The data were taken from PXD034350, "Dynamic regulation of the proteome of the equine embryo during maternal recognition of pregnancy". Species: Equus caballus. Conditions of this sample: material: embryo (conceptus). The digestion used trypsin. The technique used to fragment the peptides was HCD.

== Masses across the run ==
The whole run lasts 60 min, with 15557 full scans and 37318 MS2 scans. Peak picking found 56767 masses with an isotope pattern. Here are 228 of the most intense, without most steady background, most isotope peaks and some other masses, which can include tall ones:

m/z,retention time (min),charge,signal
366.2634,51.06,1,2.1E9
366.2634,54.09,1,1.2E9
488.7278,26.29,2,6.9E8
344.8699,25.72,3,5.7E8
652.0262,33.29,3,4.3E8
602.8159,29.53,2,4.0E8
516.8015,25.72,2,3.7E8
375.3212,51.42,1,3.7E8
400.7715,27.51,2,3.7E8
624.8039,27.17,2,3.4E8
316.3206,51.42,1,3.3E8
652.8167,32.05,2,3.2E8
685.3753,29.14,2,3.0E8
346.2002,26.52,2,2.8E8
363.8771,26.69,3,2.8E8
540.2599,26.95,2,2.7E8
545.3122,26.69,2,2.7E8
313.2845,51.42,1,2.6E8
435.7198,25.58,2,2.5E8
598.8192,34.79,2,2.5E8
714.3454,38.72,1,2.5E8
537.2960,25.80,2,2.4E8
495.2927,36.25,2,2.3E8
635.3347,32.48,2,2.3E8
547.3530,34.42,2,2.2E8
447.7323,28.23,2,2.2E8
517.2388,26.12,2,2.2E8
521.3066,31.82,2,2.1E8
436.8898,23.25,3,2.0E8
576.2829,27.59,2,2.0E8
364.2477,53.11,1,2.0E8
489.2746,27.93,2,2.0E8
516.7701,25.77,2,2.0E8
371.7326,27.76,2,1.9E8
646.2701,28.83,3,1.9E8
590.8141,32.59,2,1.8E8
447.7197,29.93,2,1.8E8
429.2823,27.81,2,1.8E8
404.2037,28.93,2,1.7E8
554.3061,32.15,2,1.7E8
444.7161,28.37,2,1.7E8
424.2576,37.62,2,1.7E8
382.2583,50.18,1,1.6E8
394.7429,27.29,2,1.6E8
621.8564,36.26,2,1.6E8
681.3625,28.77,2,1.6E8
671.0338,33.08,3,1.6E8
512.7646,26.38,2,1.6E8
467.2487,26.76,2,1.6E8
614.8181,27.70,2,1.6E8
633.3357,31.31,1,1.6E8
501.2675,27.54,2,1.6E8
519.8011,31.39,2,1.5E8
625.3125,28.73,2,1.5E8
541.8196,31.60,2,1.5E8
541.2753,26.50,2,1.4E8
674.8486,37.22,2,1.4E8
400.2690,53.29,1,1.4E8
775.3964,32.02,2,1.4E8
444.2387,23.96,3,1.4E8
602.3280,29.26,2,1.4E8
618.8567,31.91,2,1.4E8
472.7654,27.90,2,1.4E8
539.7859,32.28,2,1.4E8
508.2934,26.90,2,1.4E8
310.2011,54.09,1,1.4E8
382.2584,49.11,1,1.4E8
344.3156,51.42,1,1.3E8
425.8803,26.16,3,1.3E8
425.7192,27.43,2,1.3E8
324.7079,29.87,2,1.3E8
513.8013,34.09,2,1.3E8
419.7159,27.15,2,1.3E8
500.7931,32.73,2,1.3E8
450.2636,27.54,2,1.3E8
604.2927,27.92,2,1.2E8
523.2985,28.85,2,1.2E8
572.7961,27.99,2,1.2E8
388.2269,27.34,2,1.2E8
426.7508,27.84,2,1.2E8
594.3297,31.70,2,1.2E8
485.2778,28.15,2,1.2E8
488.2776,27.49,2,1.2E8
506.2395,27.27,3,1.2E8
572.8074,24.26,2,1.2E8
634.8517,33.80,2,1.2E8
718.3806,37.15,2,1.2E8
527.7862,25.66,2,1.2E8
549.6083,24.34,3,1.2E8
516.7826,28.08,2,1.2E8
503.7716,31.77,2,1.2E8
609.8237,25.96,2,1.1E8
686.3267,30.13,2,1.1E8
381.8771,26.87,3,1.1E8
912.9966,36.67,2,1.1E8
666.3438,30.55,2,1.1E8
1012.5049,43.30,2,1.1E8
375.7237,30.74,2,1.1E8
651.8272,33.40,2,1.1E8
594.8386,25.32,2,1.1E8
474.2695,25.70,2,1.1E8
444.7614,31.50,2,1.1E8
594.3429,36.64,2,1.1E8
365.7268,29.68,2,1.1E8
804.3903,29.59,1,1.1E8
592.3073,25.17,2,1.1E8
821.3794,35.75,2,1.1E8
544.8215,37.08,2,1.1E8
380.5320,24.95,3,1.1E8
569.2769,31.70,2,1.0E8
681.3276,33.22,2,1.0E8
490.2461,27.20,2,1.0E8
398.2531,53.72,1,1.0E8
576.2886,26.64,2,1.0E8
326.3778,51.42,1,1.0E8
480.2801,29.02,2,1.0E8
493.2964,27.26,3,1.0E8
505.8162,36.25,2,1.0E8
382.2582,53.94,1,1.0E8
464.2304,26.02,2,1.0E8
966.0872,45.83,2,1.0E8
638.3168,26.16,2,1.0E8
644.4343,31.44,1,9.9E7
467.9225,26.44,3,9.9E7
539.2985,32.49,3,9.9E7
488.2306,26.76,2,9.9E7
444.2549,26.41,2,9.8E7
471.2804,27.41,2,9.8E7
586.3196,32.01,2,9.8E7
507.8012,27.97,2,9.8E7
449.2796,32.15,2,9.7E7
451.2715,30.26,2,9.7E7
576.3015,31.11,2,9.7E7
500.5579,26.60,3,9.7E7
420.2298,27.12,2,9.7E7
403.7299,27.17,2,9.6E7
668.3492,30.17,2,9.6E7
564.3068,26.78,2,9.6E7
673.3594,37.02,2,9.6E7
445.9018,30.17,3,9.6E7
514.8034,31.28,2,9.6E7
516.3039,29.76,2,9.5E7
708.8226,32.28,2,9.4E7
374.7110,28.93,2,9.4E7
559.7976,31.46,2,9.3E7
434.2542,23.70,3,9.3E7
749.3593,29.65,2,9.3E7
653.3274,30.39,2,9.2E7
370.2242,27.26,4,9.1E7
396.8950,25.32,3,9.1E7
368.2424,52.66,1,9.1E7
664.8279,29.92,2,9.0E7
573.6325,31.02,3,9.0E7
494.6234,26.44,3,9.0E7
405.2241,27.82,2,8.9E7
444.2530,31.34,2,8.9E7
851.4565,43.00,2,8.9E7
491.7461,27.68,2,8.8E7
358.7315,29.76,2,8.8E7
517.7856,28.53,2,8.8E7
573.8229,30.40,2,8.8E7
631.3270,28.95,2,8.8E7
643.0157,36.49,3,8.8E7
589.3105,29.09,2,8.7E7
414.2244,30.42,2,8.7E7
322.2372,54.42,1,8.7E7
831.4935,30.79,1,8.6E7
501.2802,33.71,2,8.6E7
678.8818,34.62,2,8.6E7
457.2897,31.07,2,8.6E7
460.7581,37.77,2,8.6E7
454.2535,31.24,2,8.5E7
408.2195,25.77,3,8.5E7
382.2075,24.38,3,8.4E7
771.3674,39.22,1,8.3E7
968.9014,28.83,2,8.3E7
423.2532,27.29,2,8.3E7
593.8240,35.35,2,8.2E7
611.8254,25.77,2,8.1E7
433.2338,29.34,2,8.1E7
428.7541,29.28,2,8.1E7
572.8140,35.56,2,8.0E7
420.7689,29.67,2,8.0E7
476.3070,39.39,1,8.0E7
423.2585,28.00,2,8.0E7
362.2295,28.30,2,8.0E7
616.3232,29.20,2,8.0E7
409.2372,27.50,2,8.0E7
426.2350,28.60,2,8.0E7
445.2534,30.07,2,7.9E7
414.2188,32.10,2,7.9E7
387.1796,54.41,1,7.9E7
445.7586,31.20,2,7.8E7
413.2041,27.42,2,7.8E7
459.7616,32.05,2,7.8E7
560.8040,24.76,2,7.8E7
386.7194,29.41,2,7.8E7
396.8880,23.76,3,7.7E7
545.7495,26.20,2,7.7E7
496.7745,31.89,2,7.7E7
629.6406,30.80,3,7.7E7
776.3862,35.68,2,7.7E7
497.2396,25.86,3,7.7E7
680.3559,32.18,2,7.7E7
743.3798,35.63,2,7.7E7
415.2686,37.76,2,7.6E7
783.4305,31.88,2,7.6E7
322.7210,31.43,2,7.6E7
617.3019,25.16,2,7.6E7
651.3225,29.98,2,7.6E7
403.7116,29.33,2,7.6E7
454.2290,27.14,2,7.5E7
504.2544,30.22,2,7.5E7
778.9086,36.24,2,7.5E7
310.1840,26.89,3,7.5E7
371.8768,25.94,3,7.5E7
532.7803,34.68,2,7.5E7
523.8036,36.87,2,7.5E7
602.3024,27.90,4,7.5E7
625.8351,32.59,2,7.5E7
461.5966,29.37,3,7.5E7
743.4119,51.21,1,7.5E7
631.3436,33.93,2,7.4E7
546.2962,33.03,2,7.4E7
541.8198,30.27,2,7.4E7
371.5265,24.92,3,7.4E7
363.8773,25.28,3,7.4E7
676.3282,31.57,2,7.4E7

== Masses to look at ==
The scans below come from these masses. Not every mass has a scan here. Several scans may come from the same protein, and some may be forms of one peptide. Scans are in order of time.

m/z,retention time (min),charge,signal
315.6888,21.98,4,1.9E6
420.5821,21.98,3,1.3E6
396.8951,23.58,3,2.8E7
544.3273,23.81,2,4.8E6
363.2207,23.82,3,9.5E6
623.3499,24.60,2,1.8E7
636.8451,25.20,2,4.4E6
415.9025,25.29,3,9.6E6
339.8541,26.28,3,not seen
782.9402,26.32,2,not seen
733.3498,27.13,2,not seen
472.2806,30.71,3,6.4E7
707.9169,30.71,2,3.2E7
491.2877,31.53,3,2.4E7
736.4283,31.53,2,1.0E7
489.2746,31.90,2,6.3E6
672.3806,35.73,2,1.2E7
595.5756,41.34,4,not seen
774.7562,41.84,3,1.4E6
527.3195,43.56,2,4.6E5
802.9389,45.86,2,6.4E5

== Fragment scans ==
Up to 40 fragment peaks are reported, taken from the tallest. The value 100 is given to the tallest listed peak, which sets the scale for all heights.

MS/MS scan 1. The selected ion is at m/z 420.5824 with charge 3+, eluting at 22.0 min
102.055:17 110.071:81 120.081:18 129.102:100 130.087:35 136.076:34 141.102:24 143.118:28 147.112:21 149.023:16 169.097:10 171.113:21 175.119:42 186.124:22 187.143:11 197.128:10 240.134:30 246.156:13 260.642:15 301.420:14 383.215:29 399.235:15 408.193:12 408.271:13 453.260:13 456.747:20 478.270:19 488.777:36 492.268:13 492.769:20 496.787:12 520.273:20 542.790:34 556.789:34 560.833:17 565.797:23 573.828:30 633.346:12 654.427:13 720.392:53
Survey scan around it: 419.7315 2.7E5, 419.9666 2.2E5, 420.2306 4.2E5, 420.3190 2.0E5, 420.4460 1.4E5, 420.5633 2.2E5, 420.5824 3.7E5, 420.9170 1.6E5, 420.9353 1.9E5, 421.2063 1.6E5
Assignment: LGLAK[+57.0215]SIHHAR (confidence 90%)
From: Small ribosomal subunit protein uS4 (RPS9, A0A9L0RA62)
Interpreted peaks: [(110.071, "imm H"), (143.118, "a2"), (171.113, "b2"), (175.119, "y1"), (246.156, "y2"), (260.642, "y4++"), (383.215, "y3"), (453.260, "y7++"), (488.777, "y8++"), (520.273, "y4"), (573.828, "y10++"), (720.392, "y6")]

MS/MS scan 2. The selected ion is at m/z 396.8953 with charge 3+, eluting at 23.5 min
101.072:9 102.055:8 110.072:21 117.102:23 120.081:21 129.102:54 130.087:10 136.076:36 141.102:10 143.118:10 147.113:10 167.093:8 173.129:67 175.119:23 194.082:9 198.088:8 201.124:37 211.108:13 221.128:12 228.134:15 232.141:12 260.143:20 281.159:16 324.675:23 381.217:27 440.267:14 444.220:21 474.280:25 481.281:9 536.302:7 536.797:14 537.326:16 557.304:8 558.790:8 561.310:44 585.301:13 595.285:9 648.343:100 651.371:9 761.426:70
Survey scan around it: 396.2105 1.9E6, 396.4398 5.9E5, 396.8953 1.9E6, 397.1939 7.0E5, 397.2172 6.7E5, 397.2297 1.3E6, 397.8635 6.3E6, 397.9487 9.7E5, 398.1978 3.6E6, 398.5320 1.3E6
Assignment: KGEIIVSWTR (confidence 75%)
From: CASP8-associated protein 2 (CASP8AP2, A0A3Q2GVI4), if the peptide is right
Interpreted peaks: [(102.055, "imm E"), (175.119, "y1"), (324.675, "y5++"), (381.217, "y6++"), (648.343, "y5"), (761.426, "y6")]

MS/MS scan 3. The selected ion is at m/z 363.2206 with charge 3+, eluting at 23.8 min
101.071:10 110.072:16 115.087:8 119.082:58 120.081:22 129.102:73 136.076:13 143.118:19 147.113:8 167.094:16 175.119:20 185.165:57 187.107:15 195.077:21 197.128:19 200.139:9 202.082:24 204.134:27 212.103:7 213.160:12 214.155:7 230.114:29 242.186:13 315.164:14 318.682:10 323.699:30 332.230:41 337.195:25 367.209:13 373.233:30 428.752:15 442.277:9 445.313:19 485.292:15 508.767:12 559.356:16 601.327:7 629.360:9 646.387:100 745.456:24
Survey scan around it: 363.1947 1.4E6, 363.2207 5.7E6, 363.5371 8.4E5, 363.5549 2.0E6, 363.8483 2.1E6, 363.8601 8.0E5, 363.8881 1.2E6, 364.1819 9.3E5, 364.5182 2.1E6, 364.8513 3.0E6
Assignment: TQLVSNLK[+57.0215]K (confidence 65%) or TQLVSNLKK[+57.0215] (confidence 10%)
From: Aspartate aminotransferase, mitochondrial (GOT2, P08907), if the peptide is right
Interpreted peaks (top candidate): [(101.071, "imm Q"), (129.102, "y1-H2O"), (147.113, "y1"), (212.103, "b2-H2O"), (230.114, "b2"), (315.164, "internal-SNL"), (323.699, "y5++"), (332.230, "y2"), (373.233, "y6++"), (445.313, "y3"), (485.292, "y8-NH3++"), (559.356, "y4"), (629.360, "y5-NH3"), (646.387, "y5"), (745.456, "y6")]

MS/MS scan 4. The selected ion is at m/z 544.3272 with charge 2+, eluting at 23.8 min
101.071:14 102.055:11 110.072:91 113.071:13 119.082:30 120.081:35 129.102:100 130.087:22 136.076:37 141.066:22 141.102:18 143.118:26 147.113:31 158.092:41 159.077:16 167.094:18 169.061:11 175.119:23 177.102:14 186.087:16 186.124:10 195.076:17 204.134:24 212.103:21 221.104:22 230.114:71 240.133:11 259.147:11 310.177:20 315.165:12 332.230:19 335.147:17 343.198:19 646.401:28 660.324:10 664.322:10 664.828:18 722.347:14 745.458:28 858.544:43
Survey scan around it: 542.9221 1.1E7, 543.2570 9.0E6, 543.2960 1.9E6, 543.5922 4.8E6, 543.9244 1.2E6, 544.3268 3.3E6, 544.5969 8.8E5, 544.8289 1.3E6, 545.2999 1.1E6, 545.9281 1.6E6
Assignment: TQLVSNLK[+57.0215]K (confidence 70%)
From: Aspartate aminotransferase, mitochondrial (GOT2, P08907), if the peptide is right
Interpreted peaks: [(101.071, "imm Q"), (129.102, "y1-H2O"), (130.087, "y1-NH3"), (147.113, "y1"), (212.103, "b2-H2O"), (230.114, "b2"), (315.165, "internal-SNL"), (332.230, "y2"), (343.198, "b3"), (745.458, "y6"), (858.544, "y7")]

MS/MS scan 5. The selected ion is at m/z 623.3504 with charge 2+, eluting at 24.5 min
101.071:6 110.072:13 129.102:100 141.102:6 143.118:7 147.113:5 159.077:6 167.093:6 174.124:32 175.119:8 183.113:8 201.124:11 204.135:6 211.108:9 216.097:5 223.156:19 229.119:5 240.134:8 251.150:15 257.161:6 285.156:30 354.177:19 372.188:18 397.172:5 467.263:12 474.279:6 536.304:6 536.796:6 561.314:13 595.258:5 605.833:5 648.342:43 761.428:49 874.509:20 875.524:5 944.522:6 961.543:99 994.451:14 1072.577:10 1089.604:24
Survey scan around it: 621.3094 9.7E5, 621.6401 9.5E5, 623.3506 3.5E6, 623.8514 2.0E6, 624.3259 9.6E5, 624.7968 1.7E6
Assignment: KGE[+57.0215]IIVSWTR (confidence 35%)
From: CASP8-associated protein 2 (CASP8AP2, A0A3Q2GVI4), if the peptide is right
Interpreted peaks: [(175.119, "y1"), (354.177, "b3-H2O"), (372.188, "b3"), (467.263, "b4-H2O"), (536.304, "b9++"), (648.342, "y5"), (761.428, "y6"), (874.509, "y7")]

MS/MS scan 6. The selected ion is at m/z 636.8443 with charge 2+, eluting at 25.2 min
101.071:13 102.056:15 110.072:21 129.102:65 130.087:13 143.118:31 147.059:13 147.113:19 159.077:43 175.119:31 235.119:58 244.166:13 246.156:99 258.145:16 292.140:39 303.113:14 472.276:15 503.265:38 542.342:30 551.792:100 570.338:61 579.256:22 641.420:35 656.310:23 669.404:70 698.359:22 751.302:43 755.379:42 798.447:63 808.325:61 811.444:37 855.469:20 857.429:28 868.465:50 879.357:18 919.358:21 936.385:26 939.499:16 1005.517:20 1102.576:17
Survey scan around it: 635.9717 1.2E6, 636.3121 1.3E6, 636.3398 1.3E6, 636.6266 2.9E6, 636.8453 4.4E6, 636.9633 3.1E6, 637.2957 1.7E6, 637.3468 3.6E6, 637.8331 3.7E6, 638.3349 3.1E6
Assignment: GIPHLVTH[+57.0215]DAR (confidence 40%) or GIPHLVTHD[+57.0215]AR (confidence 30%)
From: Small ribosomal subunit protein eS4 (RPS4, P55832), if the peptide is right
Interpreted peaks (top candidate): [(110.072, "imm H"), (143.118, "a2"), (175.119, "y1"), (246.156, "y2"), (503.265, "y8++"), (551.792, "y9++"), (656.310, "y5"), (755.379, "y6"), (868.465, "y7"), (1005.517, "y8"), (1102.576, "y9")]

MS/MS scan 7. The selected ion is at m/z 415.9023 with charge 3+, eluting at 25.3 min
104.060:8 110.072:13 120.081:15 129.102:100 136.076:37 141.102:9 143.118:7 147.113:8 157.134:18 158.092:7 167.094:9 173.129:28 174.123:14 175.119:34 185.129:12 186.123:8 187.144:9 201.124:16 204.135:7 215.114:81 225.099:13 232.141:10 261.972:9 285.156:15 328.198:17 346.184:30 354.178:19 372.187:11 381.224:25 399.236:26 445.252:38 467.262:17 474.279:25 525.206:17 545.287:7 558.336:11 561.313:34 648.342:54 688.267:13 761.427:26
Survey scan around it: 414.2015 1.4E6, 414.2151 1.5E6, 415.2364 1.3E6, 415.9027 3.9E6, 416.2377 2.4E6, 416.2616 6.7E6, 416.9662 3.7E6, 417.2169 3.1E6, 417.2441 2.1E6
Assignment: KGE[+57.0215]IIVSWTR (confidence 75%) or [+57.0215]-KGEIIVSWTR (confidence 10%)
From: CASP8-associated protein 2 (CASP8AP2, A0A3Q2GVI4)
Interpreted peaks (top candidate): [(158.092, "y1-NH3"), (175.119, "y1"), (186.123, "b2"), (354.178, "b3-H2O"), (372.187, "b3"), (381.224, "y6++"), (467.262, "b4-H2O"), (648.342, "y5"), (761.427, "y6")]

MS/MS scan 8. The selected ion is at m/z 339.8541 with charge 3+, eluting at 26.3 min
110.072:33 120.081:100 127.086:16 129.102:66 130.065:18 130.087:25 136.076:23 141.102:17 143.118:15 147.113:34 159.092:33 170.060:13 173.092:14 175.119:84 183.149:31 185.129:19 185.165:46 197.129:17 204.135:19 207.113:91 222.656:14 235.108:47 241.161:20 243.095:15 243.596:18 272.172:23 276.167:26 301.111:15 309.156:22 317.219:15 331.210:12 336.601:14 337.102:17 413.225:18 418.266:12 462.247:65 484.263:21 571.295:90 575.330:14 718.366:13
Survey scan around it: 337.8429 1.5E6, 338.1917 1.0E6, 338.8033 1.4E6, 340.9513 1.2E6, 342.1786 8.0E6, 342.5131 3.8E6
Assignment: LVSFSATHR (confidence 98%)
From: 6-pyruvoyl tetrahydrobiopterin synthase (PTS, F6VDI5)
Interpreted peaks: [(110.072, "imm H"), (120.081, "imm F"), (173.092, "internal-AT"), (175.119, "y1"), (185.165, "a2"), (207.113, "internal-SF-CO"), (235.108, "internal-SF"), (413.225, "y3"), (484.263, "y4"), (571.295, "y5"), (718.366, "y6")]

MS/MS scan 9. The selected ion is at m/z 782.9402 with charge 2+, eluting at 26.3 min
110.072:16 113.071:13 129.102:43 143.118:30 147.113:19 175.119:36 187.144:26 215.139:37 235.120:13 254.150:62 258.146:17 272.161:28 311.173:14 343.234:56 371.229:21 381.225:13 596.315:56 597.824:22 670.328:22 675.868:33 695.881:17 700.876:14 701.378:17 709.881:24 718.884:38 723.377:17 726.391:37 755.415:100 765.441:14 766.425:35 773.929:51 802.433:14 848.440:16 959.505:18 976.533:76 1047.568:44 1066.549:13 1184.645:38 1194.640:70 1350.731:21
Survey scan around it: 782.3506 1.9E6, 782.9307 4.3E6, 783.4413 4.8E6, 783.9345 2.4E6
Assignment: LTGVFAPRPSTGPHK (confidence 90%)
From: Small ribosomal subunit protein eS4 (RPS4, P55832)
Interpreted peaks: [(110.072, "imm H"), (129.102, "y1-H2O"), (147.113, "y1"), (187.144, "a2"), (215.139, "b2"), (235.120, "internal-PH"), (254.150, "b3-H2O"), (258.146, "internal-TGV"), (272.161, "b3"), (343.234, "a4"), (371.229, "b4"), (381.225, "y3"), (596.315, "internal-PRPSTG"), (597.824, "y11++"), (675.868, "y13++"), (700.876, "b14-H2O++"), (701.378, "b14-H2O++ iso1"), (709.881, "b14++"), (723.377, "y7"), (726.391, "y14++"), (773.929, "prec-H2O++"), (959.505, "y9-NH3"), (976.533, "y9"), (1047.568, "y10"), (1184.645, "b12"), (1194.640, "y11"), (1350.731, "y13")]

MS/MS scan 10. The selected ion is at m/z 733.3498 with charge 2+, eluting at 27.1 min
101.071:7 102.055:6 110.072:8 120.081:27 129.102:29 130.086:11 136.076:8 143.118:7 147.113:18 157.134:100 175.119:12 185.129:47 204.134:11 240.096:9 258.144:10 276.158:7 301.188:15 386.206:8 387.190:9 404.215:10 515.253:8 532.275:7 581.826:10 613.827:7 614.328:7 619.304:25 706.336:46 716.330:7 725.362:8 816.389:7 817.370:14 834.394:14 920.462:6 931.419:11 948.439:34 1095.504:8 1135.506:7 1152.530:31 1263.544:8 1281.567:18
Assignment: AIEGFNQSSQQEK (confidence 99%)
From: UDP-N-acetylglucosamine pyrophosphorylase 1 (UHMK1, A0A5F5PQT5)
Interpreted peaks: [(101.071, "imm Q"), (102.055, "imm E"), (120.081, "imm F"), (129.102, "y1-H2O"), (130.086, "y1-NH3"), (147.113, "y1"), (157.134, "a2"), (185.129, "b2"), (258.144, "y2-H2O"), (276.158, "y2"), (386.206, "y3-H2O"), (387.190, "y3-NH3"), (404.215, "y3"), (515.253, "y4-NH3"), (532.275, "y4"), (619.304, "y5"), (706.336, "y6"), (816.389, "y7-H2O"), (817.370, "y7-NH3"), (834.394, "y7"), (931.419, "y8-NH3"), (948.439, "y8"), (1095.504, "y9"), (1135.506, "y10-NH3"), (1152.530, "y10"), (1281.567, "y11")]

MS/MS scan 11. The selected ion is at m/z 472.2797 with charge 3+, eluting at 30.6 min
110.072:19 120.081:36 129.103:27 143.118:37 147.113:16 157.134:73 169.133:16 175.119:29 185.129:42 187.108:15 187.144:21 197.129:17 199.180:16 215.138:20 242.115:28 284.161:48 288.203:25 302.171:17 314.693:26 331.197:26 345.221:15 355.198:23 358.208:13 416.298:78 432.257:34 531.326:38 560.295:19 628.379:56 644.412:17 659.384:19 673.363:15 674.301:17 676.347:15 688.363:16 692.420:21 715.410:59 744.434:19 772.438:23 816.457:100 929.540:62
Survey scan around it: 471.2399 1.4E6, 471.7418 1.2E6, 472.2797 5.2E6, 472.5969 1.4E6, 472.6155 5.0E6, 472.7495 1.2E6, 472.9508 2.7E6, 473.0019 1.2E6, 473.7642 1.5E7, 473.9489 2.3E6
Assignment: IASTILTSPDLRK (confidence 99%)
From: Aspartate aminotransferase, mitochondrial (GOT2, P08907)
Interpreted peaks: [(129.103, "y1-H2O"), (147.113, "y1"), (157.134, "a2"), (185.129, "b2"), (187.144, "internal-TI-CO"), (197.129, "internal-TI-H2O"), (215.138, "internal-TI"), (284.161, "internal-STI-H2O"), (302.171, "internal-STI"), (314.693, "y5++"), (355.198, "b4-H2O"), (358.208, "y6++"), (416.298, "y3"), (531.326, "y4"), (628.379, "y5"), (715.410, "y6"), (816.457, "y7"), (929.540, "y8")]

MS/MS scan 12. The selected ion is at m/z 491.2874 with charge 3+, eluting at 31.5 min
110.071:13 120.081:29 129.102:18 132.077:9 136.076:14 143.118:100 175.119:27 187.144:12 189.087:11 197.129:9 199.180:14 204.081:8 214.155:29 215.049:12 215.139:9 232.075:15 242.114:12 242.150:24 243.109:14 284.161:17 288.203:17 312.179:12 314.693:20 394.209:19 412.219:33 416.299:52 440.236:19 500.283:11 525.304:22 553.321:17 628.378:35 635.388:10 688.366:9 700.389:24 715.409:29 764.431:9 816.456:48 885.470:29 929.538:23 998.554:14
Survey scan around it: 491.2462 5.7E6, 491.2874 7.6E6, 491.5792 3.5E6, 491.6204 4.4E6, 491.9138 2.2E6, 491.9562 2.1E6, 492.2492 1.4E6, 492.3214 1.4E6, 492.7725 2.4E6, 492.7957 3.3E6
Relative to scan 11, this peptide measures about 57.02 Da heavier. The peaks in common include scan 11's y3, y5, y5++, y6, y7 and y8. Shifted by that mass: that scan's b2 to 242.150.
Assignment: [+57.0215]-IASTILTSPDLRK (confidence 70%)
From: Aspartate aminotransferase, mitochondrial (GOT2, P08907), if the peptide is right
Interpreted peaks: [(129.102, "y1-H2O"), (143.118, "a1"), (187.144, "internal-TI-CO"), (189.087, "internal-ST"), (197.129, "internal-TI-H2O"), (214.155, "a2"), (215.139, "internal-TI"), (242.150, "b2"), (314.693, "y5++"), (412.219, "b4-H2O"), (416.299, "y3"), (525.304, "b5-H2O"), (628.378, "y5"), (715.409, "y6"), (816.456, "y7"), (929.538, "y8")]

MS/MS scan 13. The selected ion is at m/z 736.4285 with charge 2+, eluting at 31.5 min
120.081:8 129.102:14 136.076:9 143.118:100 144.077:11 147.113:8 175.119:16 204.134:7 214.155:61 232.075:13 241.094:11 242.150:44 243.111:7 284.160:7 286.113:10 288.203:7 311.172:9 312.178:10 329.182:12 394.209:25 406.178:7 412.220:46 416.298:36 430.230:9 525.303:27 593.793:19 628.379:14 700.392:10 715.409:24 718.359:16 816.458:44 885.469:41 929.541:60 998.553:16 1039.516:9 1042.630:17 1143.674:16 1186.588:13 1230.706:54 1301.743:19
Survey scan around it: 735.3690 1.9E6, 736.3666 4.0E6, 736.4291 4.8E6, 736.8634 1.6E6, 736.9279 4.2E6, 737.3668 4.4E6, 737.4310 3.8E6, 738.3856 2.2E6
Relative to scan 11, this peptide measures about 57.03 Da heavier. The peaks in common include scan 11's y1, y3, y5, y6, y7 and y8. Moved by the same mass: scan 11's b2 to 242.150.
Assignment: [+57.0215]-IASTILTSPDLRK (confidence 85%)
From: Aspartate aminotransferase, mitochondrial (GOT2, P08907)
Interpreted peaks: [(129.102, "y1-H2O"), (143.118, "a1"), (147.113, "y1"), (214.155, "a2"), (242.150, "b2"), (311.172, "b3-H2O"), (329.182, "b3"), (412.220, "b4-H2O"), (416.298, "y3"), (430.230, "b4"), (525.303, "b5-H2O"), (628.379, "y5"), (715.409, "y6"), (816.458, "y7"), (929.541, "y8"), (1042.630, "y9"), (1143.674, "y10"), (1230.706, "y11"), (1301.743, "y12")]

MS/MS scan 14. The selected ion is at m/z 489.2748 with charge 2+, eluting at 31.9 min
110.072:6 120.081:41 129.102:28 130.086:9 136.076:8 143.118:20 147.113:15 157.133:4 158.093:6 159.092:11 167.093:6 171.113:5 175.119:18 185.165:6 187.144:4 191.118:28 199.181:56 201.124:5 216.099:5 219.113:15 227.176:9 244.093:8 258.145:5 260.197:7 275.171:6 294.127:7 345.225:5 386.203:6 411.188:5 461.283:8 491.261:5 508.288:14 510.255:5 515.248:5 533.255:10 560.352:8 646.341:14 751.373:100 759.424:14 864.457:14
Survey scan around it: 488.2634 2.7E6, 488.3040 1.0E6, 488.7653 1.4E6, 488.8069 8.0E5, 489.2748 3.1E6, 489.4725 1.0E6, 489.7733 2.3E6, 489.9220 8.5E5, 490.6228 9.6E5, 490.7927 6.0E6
Assignment: LIGE[+57.0215]YGLR (confidence 75%)
From: Small ribosomal subunit protein uS4 (RPS9, A0A9L0RA62), if the peptide is right
Interpreted peaks: [(136.076, "imm Y"), (143.118, "internal-IG-CO"), (158.093, "y1-NH3"), (171.113, "internal-IG"), (175.119, "y1"), (199.181, "a2"), (216.099, "internal-GE[+57.0215]-CO"), (227.176, "b2"), (244.093, "internal-GE[+57.0215]"), (345.225, "y3"), (491.261, "y4-NH3"), (508.288, "y4"), (751.373, "y6"), (864.457, "y7")]

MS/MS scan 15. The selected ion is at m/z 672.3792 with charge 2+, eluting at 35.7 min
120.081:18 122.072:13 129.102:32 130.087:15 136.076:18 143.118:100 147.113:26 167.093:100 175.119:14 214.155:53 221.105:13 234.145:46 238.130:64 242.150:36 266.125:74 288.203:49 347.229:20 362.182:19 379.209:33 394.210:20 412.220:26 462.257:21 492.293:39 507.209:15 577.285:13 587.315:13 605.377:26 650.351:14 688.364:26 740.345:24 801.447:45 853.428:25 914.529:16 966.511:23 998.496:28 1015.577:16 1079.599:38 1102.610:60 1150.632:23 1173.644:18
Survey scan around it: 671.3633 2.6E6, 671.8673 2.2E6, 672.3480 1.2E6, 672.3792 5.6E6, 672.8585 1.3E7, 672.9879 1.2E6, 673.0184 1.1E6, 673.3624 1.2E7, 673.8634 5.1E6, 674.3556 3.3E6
Relative to scan 13, the neutral mass is about 128.10 Da lighter. The peaks in common include scan 13's b2. Shifted by that mass: that scan's y3 to 288.203 (y2 here), y6 to 587.315 (y5 here), y7 to 688.364 (y6 here), y8 to 801.447 (y7 here), y9 to 914.529 (y8 here).
Assignment: [+57.0215]-IASTILTSPDLR (confidence 75%)
From: Aspartate aminotransferase, mitochondrial (GOT2, P08907), if the peptide is right
Interpreted peaks: [(143.118, "a1"), (175.119, "y1"), (214.155, "a2"), (242.150, "b2"), (288.203, "y2"), (412.220, "b4-H2O"), (587.315, "y5"), (688.364, "y6"), (801.447, "y7"), (914.529, "y8"), (1015.577, "y9"), (1102.610, "y10"), (1173.644, "y11")]

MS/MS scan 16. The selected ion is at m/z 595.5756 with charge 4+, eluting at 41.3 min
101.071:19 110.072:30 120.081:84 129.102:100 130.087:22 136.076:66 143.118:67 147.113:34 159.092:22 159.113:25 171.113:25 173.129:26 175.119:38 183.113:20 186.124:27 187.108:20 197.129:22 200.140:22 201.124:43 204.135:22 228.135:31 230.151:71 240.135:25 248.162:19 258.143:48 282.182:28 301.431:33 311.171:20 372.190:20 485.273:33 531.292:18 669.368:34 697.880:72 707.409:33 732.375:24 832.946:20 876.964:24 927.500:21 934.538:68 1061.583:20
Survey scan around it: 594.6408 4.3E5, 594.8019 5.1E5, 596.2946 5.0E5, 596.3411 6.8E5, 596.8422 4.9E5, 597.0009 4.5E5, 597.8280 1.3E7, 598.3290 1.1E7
Assignment: ISVAGVTSGNVGYLAHAIH[+57.0215]QVTK (confidence 30%) or ISVAGVTSGNVGYLAH[+57.0215]AIHQVTK (confidence 5%)
From: Aspartate aminotransferase, mitochondrial (GOT2, P08907), if the peptide is right
Interpreted peaks (top candidate): [(101.071, "imm Q"), (110.072, "imm H"), (129.102, "y1-H2O"), (130.087, "y1-NH3"), (136.076, "imm Y"), (147.113, "y1"), (173.129, "a2"), (183.113, "b2-H2O"), (201.124, "b2"), (228.135, "internal-VAG"), (230.151, "y2-H2O"), (240.135, "internal-SVA-H2O"), (248.162, "y2"), (258.143, "internal-SVA"), (282.182, "b3-H2O"), (531.292, "y9++"), (669.368, "y5"), (697.880, "y12++"), (832.946, "y15++"), (1061.583, "y9")]

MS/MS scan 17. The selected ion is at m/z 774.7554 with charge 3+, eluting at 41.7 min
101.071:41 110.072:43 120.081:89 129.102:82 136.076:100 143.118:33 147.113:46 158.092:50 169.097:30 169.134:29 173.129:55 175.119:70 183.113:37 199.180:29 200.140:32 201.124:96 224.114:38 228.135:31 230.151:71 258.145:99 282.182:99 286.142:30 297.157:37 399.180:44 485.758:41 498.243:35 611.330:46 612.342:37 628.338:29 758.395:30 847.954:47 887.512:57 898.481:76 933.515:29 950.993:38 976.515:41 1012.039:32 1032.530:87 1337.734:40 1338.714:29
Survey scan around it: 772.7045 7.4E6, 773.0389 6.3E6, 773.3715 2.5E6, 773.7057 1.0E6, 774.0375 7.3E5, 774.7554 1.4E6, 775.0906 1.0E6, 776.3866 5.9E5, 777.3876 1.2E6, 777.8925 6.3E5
Assignment: ISVAGVTSGNVGYLAHAIHQVTK (confidence 90%)
From: Aspartate aminotransferase, mitochondrial (GOT2, P08907)
Interpreted peaks: [(101.071, "imm Q"), (110.072, "imm H"), (129.102, "y1-H2O"), (136.076, "imm Y"), (147.113, "y1"), (173.129, "a2"), (183.113, "b2-H2O"), (200.140, "internal-QV-CO"), (201.124, "b2"), (228.135, "internal-QV"), (230.151, "y2-H2O"), (258.145, "internal-SVA"), (282.182, "b3-H2O"), (612.342, "y5"), (847.954, "y16++"), (898.481, "y17++"), (933.515, "y8"), (976.515, "y19++"), (1012.039, "y20++"), (1337.734, "y12")]

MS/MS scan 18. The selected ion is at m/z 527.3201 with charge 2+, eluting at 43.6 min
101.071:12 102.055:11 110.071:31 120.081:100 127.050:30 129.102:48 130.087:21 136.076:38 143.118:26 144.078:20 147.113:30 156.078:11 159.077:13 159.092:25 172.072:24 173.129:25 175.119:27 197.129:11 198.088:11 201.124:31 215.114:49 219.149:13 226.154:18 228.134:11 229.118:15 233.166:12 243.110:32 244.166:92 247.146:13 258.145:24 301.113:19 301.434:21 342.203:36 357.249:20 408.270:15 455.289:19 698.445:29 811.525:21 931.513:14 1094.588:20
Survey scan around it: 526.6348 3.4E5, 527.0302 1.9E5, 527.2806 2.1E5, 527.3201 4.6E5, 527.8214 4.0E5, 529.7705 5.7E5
Assignment: [+57.0215]-NALDLLLPK (confidence 90%)
From: Adenylosuccinate lyase (K9K2I6)
Interpreted peaks: [(129.102, "y1-H2O"), (130.087, "y1-NH3"), (144.078, "a1"), (147.113, "y1"), (172.072, "b1"), (215.114, "a2"), (226.154, "y2-H2O"), (243.110, "b2"), (244.166, "y2"), (342.203, "internal-LDL"), (357.249, "y3"), (455.289, "internal-LDLL"), (698.445, "y6"), (811.525, "y7")]

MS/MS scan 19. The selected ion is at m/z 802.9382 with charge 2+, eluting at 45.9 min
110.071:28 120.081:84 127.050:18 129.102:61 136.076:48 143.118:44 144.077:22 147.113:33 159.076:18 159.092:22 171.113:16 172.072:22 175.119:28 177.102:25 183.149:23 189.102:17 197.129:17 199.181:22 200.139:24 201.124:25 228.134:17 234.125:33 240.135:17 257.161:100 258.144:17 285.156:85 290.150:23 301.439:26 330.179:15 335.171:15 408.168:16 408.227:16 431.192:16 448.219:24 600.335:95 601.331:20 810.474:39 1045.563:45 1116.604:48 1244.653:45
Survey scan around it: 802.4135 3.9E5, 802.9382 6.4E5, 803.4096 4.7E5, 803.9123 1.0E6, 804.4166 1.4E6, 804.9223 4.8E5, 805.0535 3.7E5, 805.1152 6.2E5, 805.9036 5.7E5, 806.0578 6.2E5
Assignment: [+57.0215]-NLYVTFPIPDLQK (confidence 85%)
From: Insulin-degrading enzyme (IDE, A0A9L0RTX9)
Interpreted peaks: [(120.081, "imm F"), (129.102, "y1-H2O"), (136.076, "imm Y"), (144.077, "a1"), (147.113, "y1"), (172.072, "b1"), (201.124, "internal-VT"), (257.161, "a2"), (258.144, "y2-NH3"), (285.156, "b2"), (431.192, "b3-NH3"), (448.219, "b3"), (600.335, "y5"), (810.474, "y7")]

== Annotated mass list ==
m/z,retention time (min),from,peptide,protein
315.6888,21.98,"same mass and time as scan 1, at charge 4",LGLAK[+57.0215]SIHHAR,RPS9
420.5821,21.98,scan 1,LGLAK[+57.0215]SIHHAR,RPS9
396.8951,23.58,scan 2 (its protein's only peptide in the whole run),KGEIIVSWTR (uncertain),"CASP8AP2, if the peptide is right (rests on one peptide)"
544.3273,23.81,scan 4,TQLVSNLK[+57.0215]K (uncertain),"GOT2, if the peptide is right"
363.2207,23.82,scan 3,TQLVSNLK[+57.0215]K (uncertain),"GOT2, if the peptide is right"
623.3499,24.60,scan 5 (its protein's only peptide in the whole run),KGE[+57.0215]IIVSWTR (only a guess),"CASP8AP2, if the peptide is right (rests on one peptide)"
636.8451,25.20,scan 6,GIPHLVTH[+57.0215]DAR (only a guess),"RPS4, if the peptide is right"
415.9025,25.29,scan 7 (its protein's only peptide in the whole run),KGE[+57.0215]IIVSWTR (site uncertain),CASP8AP2 (rests on one peptide)
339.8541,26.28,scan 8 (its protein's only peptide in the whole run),LVSFSATHR,PTS (rests on one peptide)
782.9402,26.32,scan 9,LTGVFAPRPSTGPHK,RPS4
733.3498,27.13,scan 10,AIEGFNQSSQQEK,UHMK1
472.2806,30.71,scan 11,IASTILTSPDLRK,GOT2
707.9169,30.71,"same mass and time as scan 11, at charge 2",IASTILTSPDLRK,GOT2
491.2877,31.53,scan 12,[+57.0215]-IASTILTSPDLRK (uncertain),"GOT2, if the peptide is right"
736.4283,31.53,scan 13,[+57.0215]-IASTILTSPDLRK,GOT2
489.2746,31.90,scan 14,LIGE[+57.0215]YGLR (uncertain),"RPS9, if the peptide is right"
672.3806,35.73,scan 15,[+57.0215]-IASTILTSPDLR (uncertain),"GOT2, if the peptide is right"
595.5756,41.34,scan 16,ISVAGVTSGNVGYLAHAIH[+57.0215]QVTK (only a guess),"GOT2, if the peptide is right"
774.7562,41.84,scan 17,ISVAGVTSGNVGYLAHAIHQVTK,GOT2
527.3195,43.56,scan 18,[+57.0215]-NALDLLLPK,Adenylosuccinate lyase (K9K2I6)
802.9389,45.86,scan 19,[+57.0215]-NLYVTFPIPDLQK,IDE

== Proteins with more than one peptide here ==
- Scans 11, 13 and 17: 2 peptides of Aspartate aminotransferase, mitochondrial (GOT2, P08907). These scans cover residues 297-309 and 379-401 of its 401 residues. Scans 3, 4, 12, 15 and 16 may belong here too.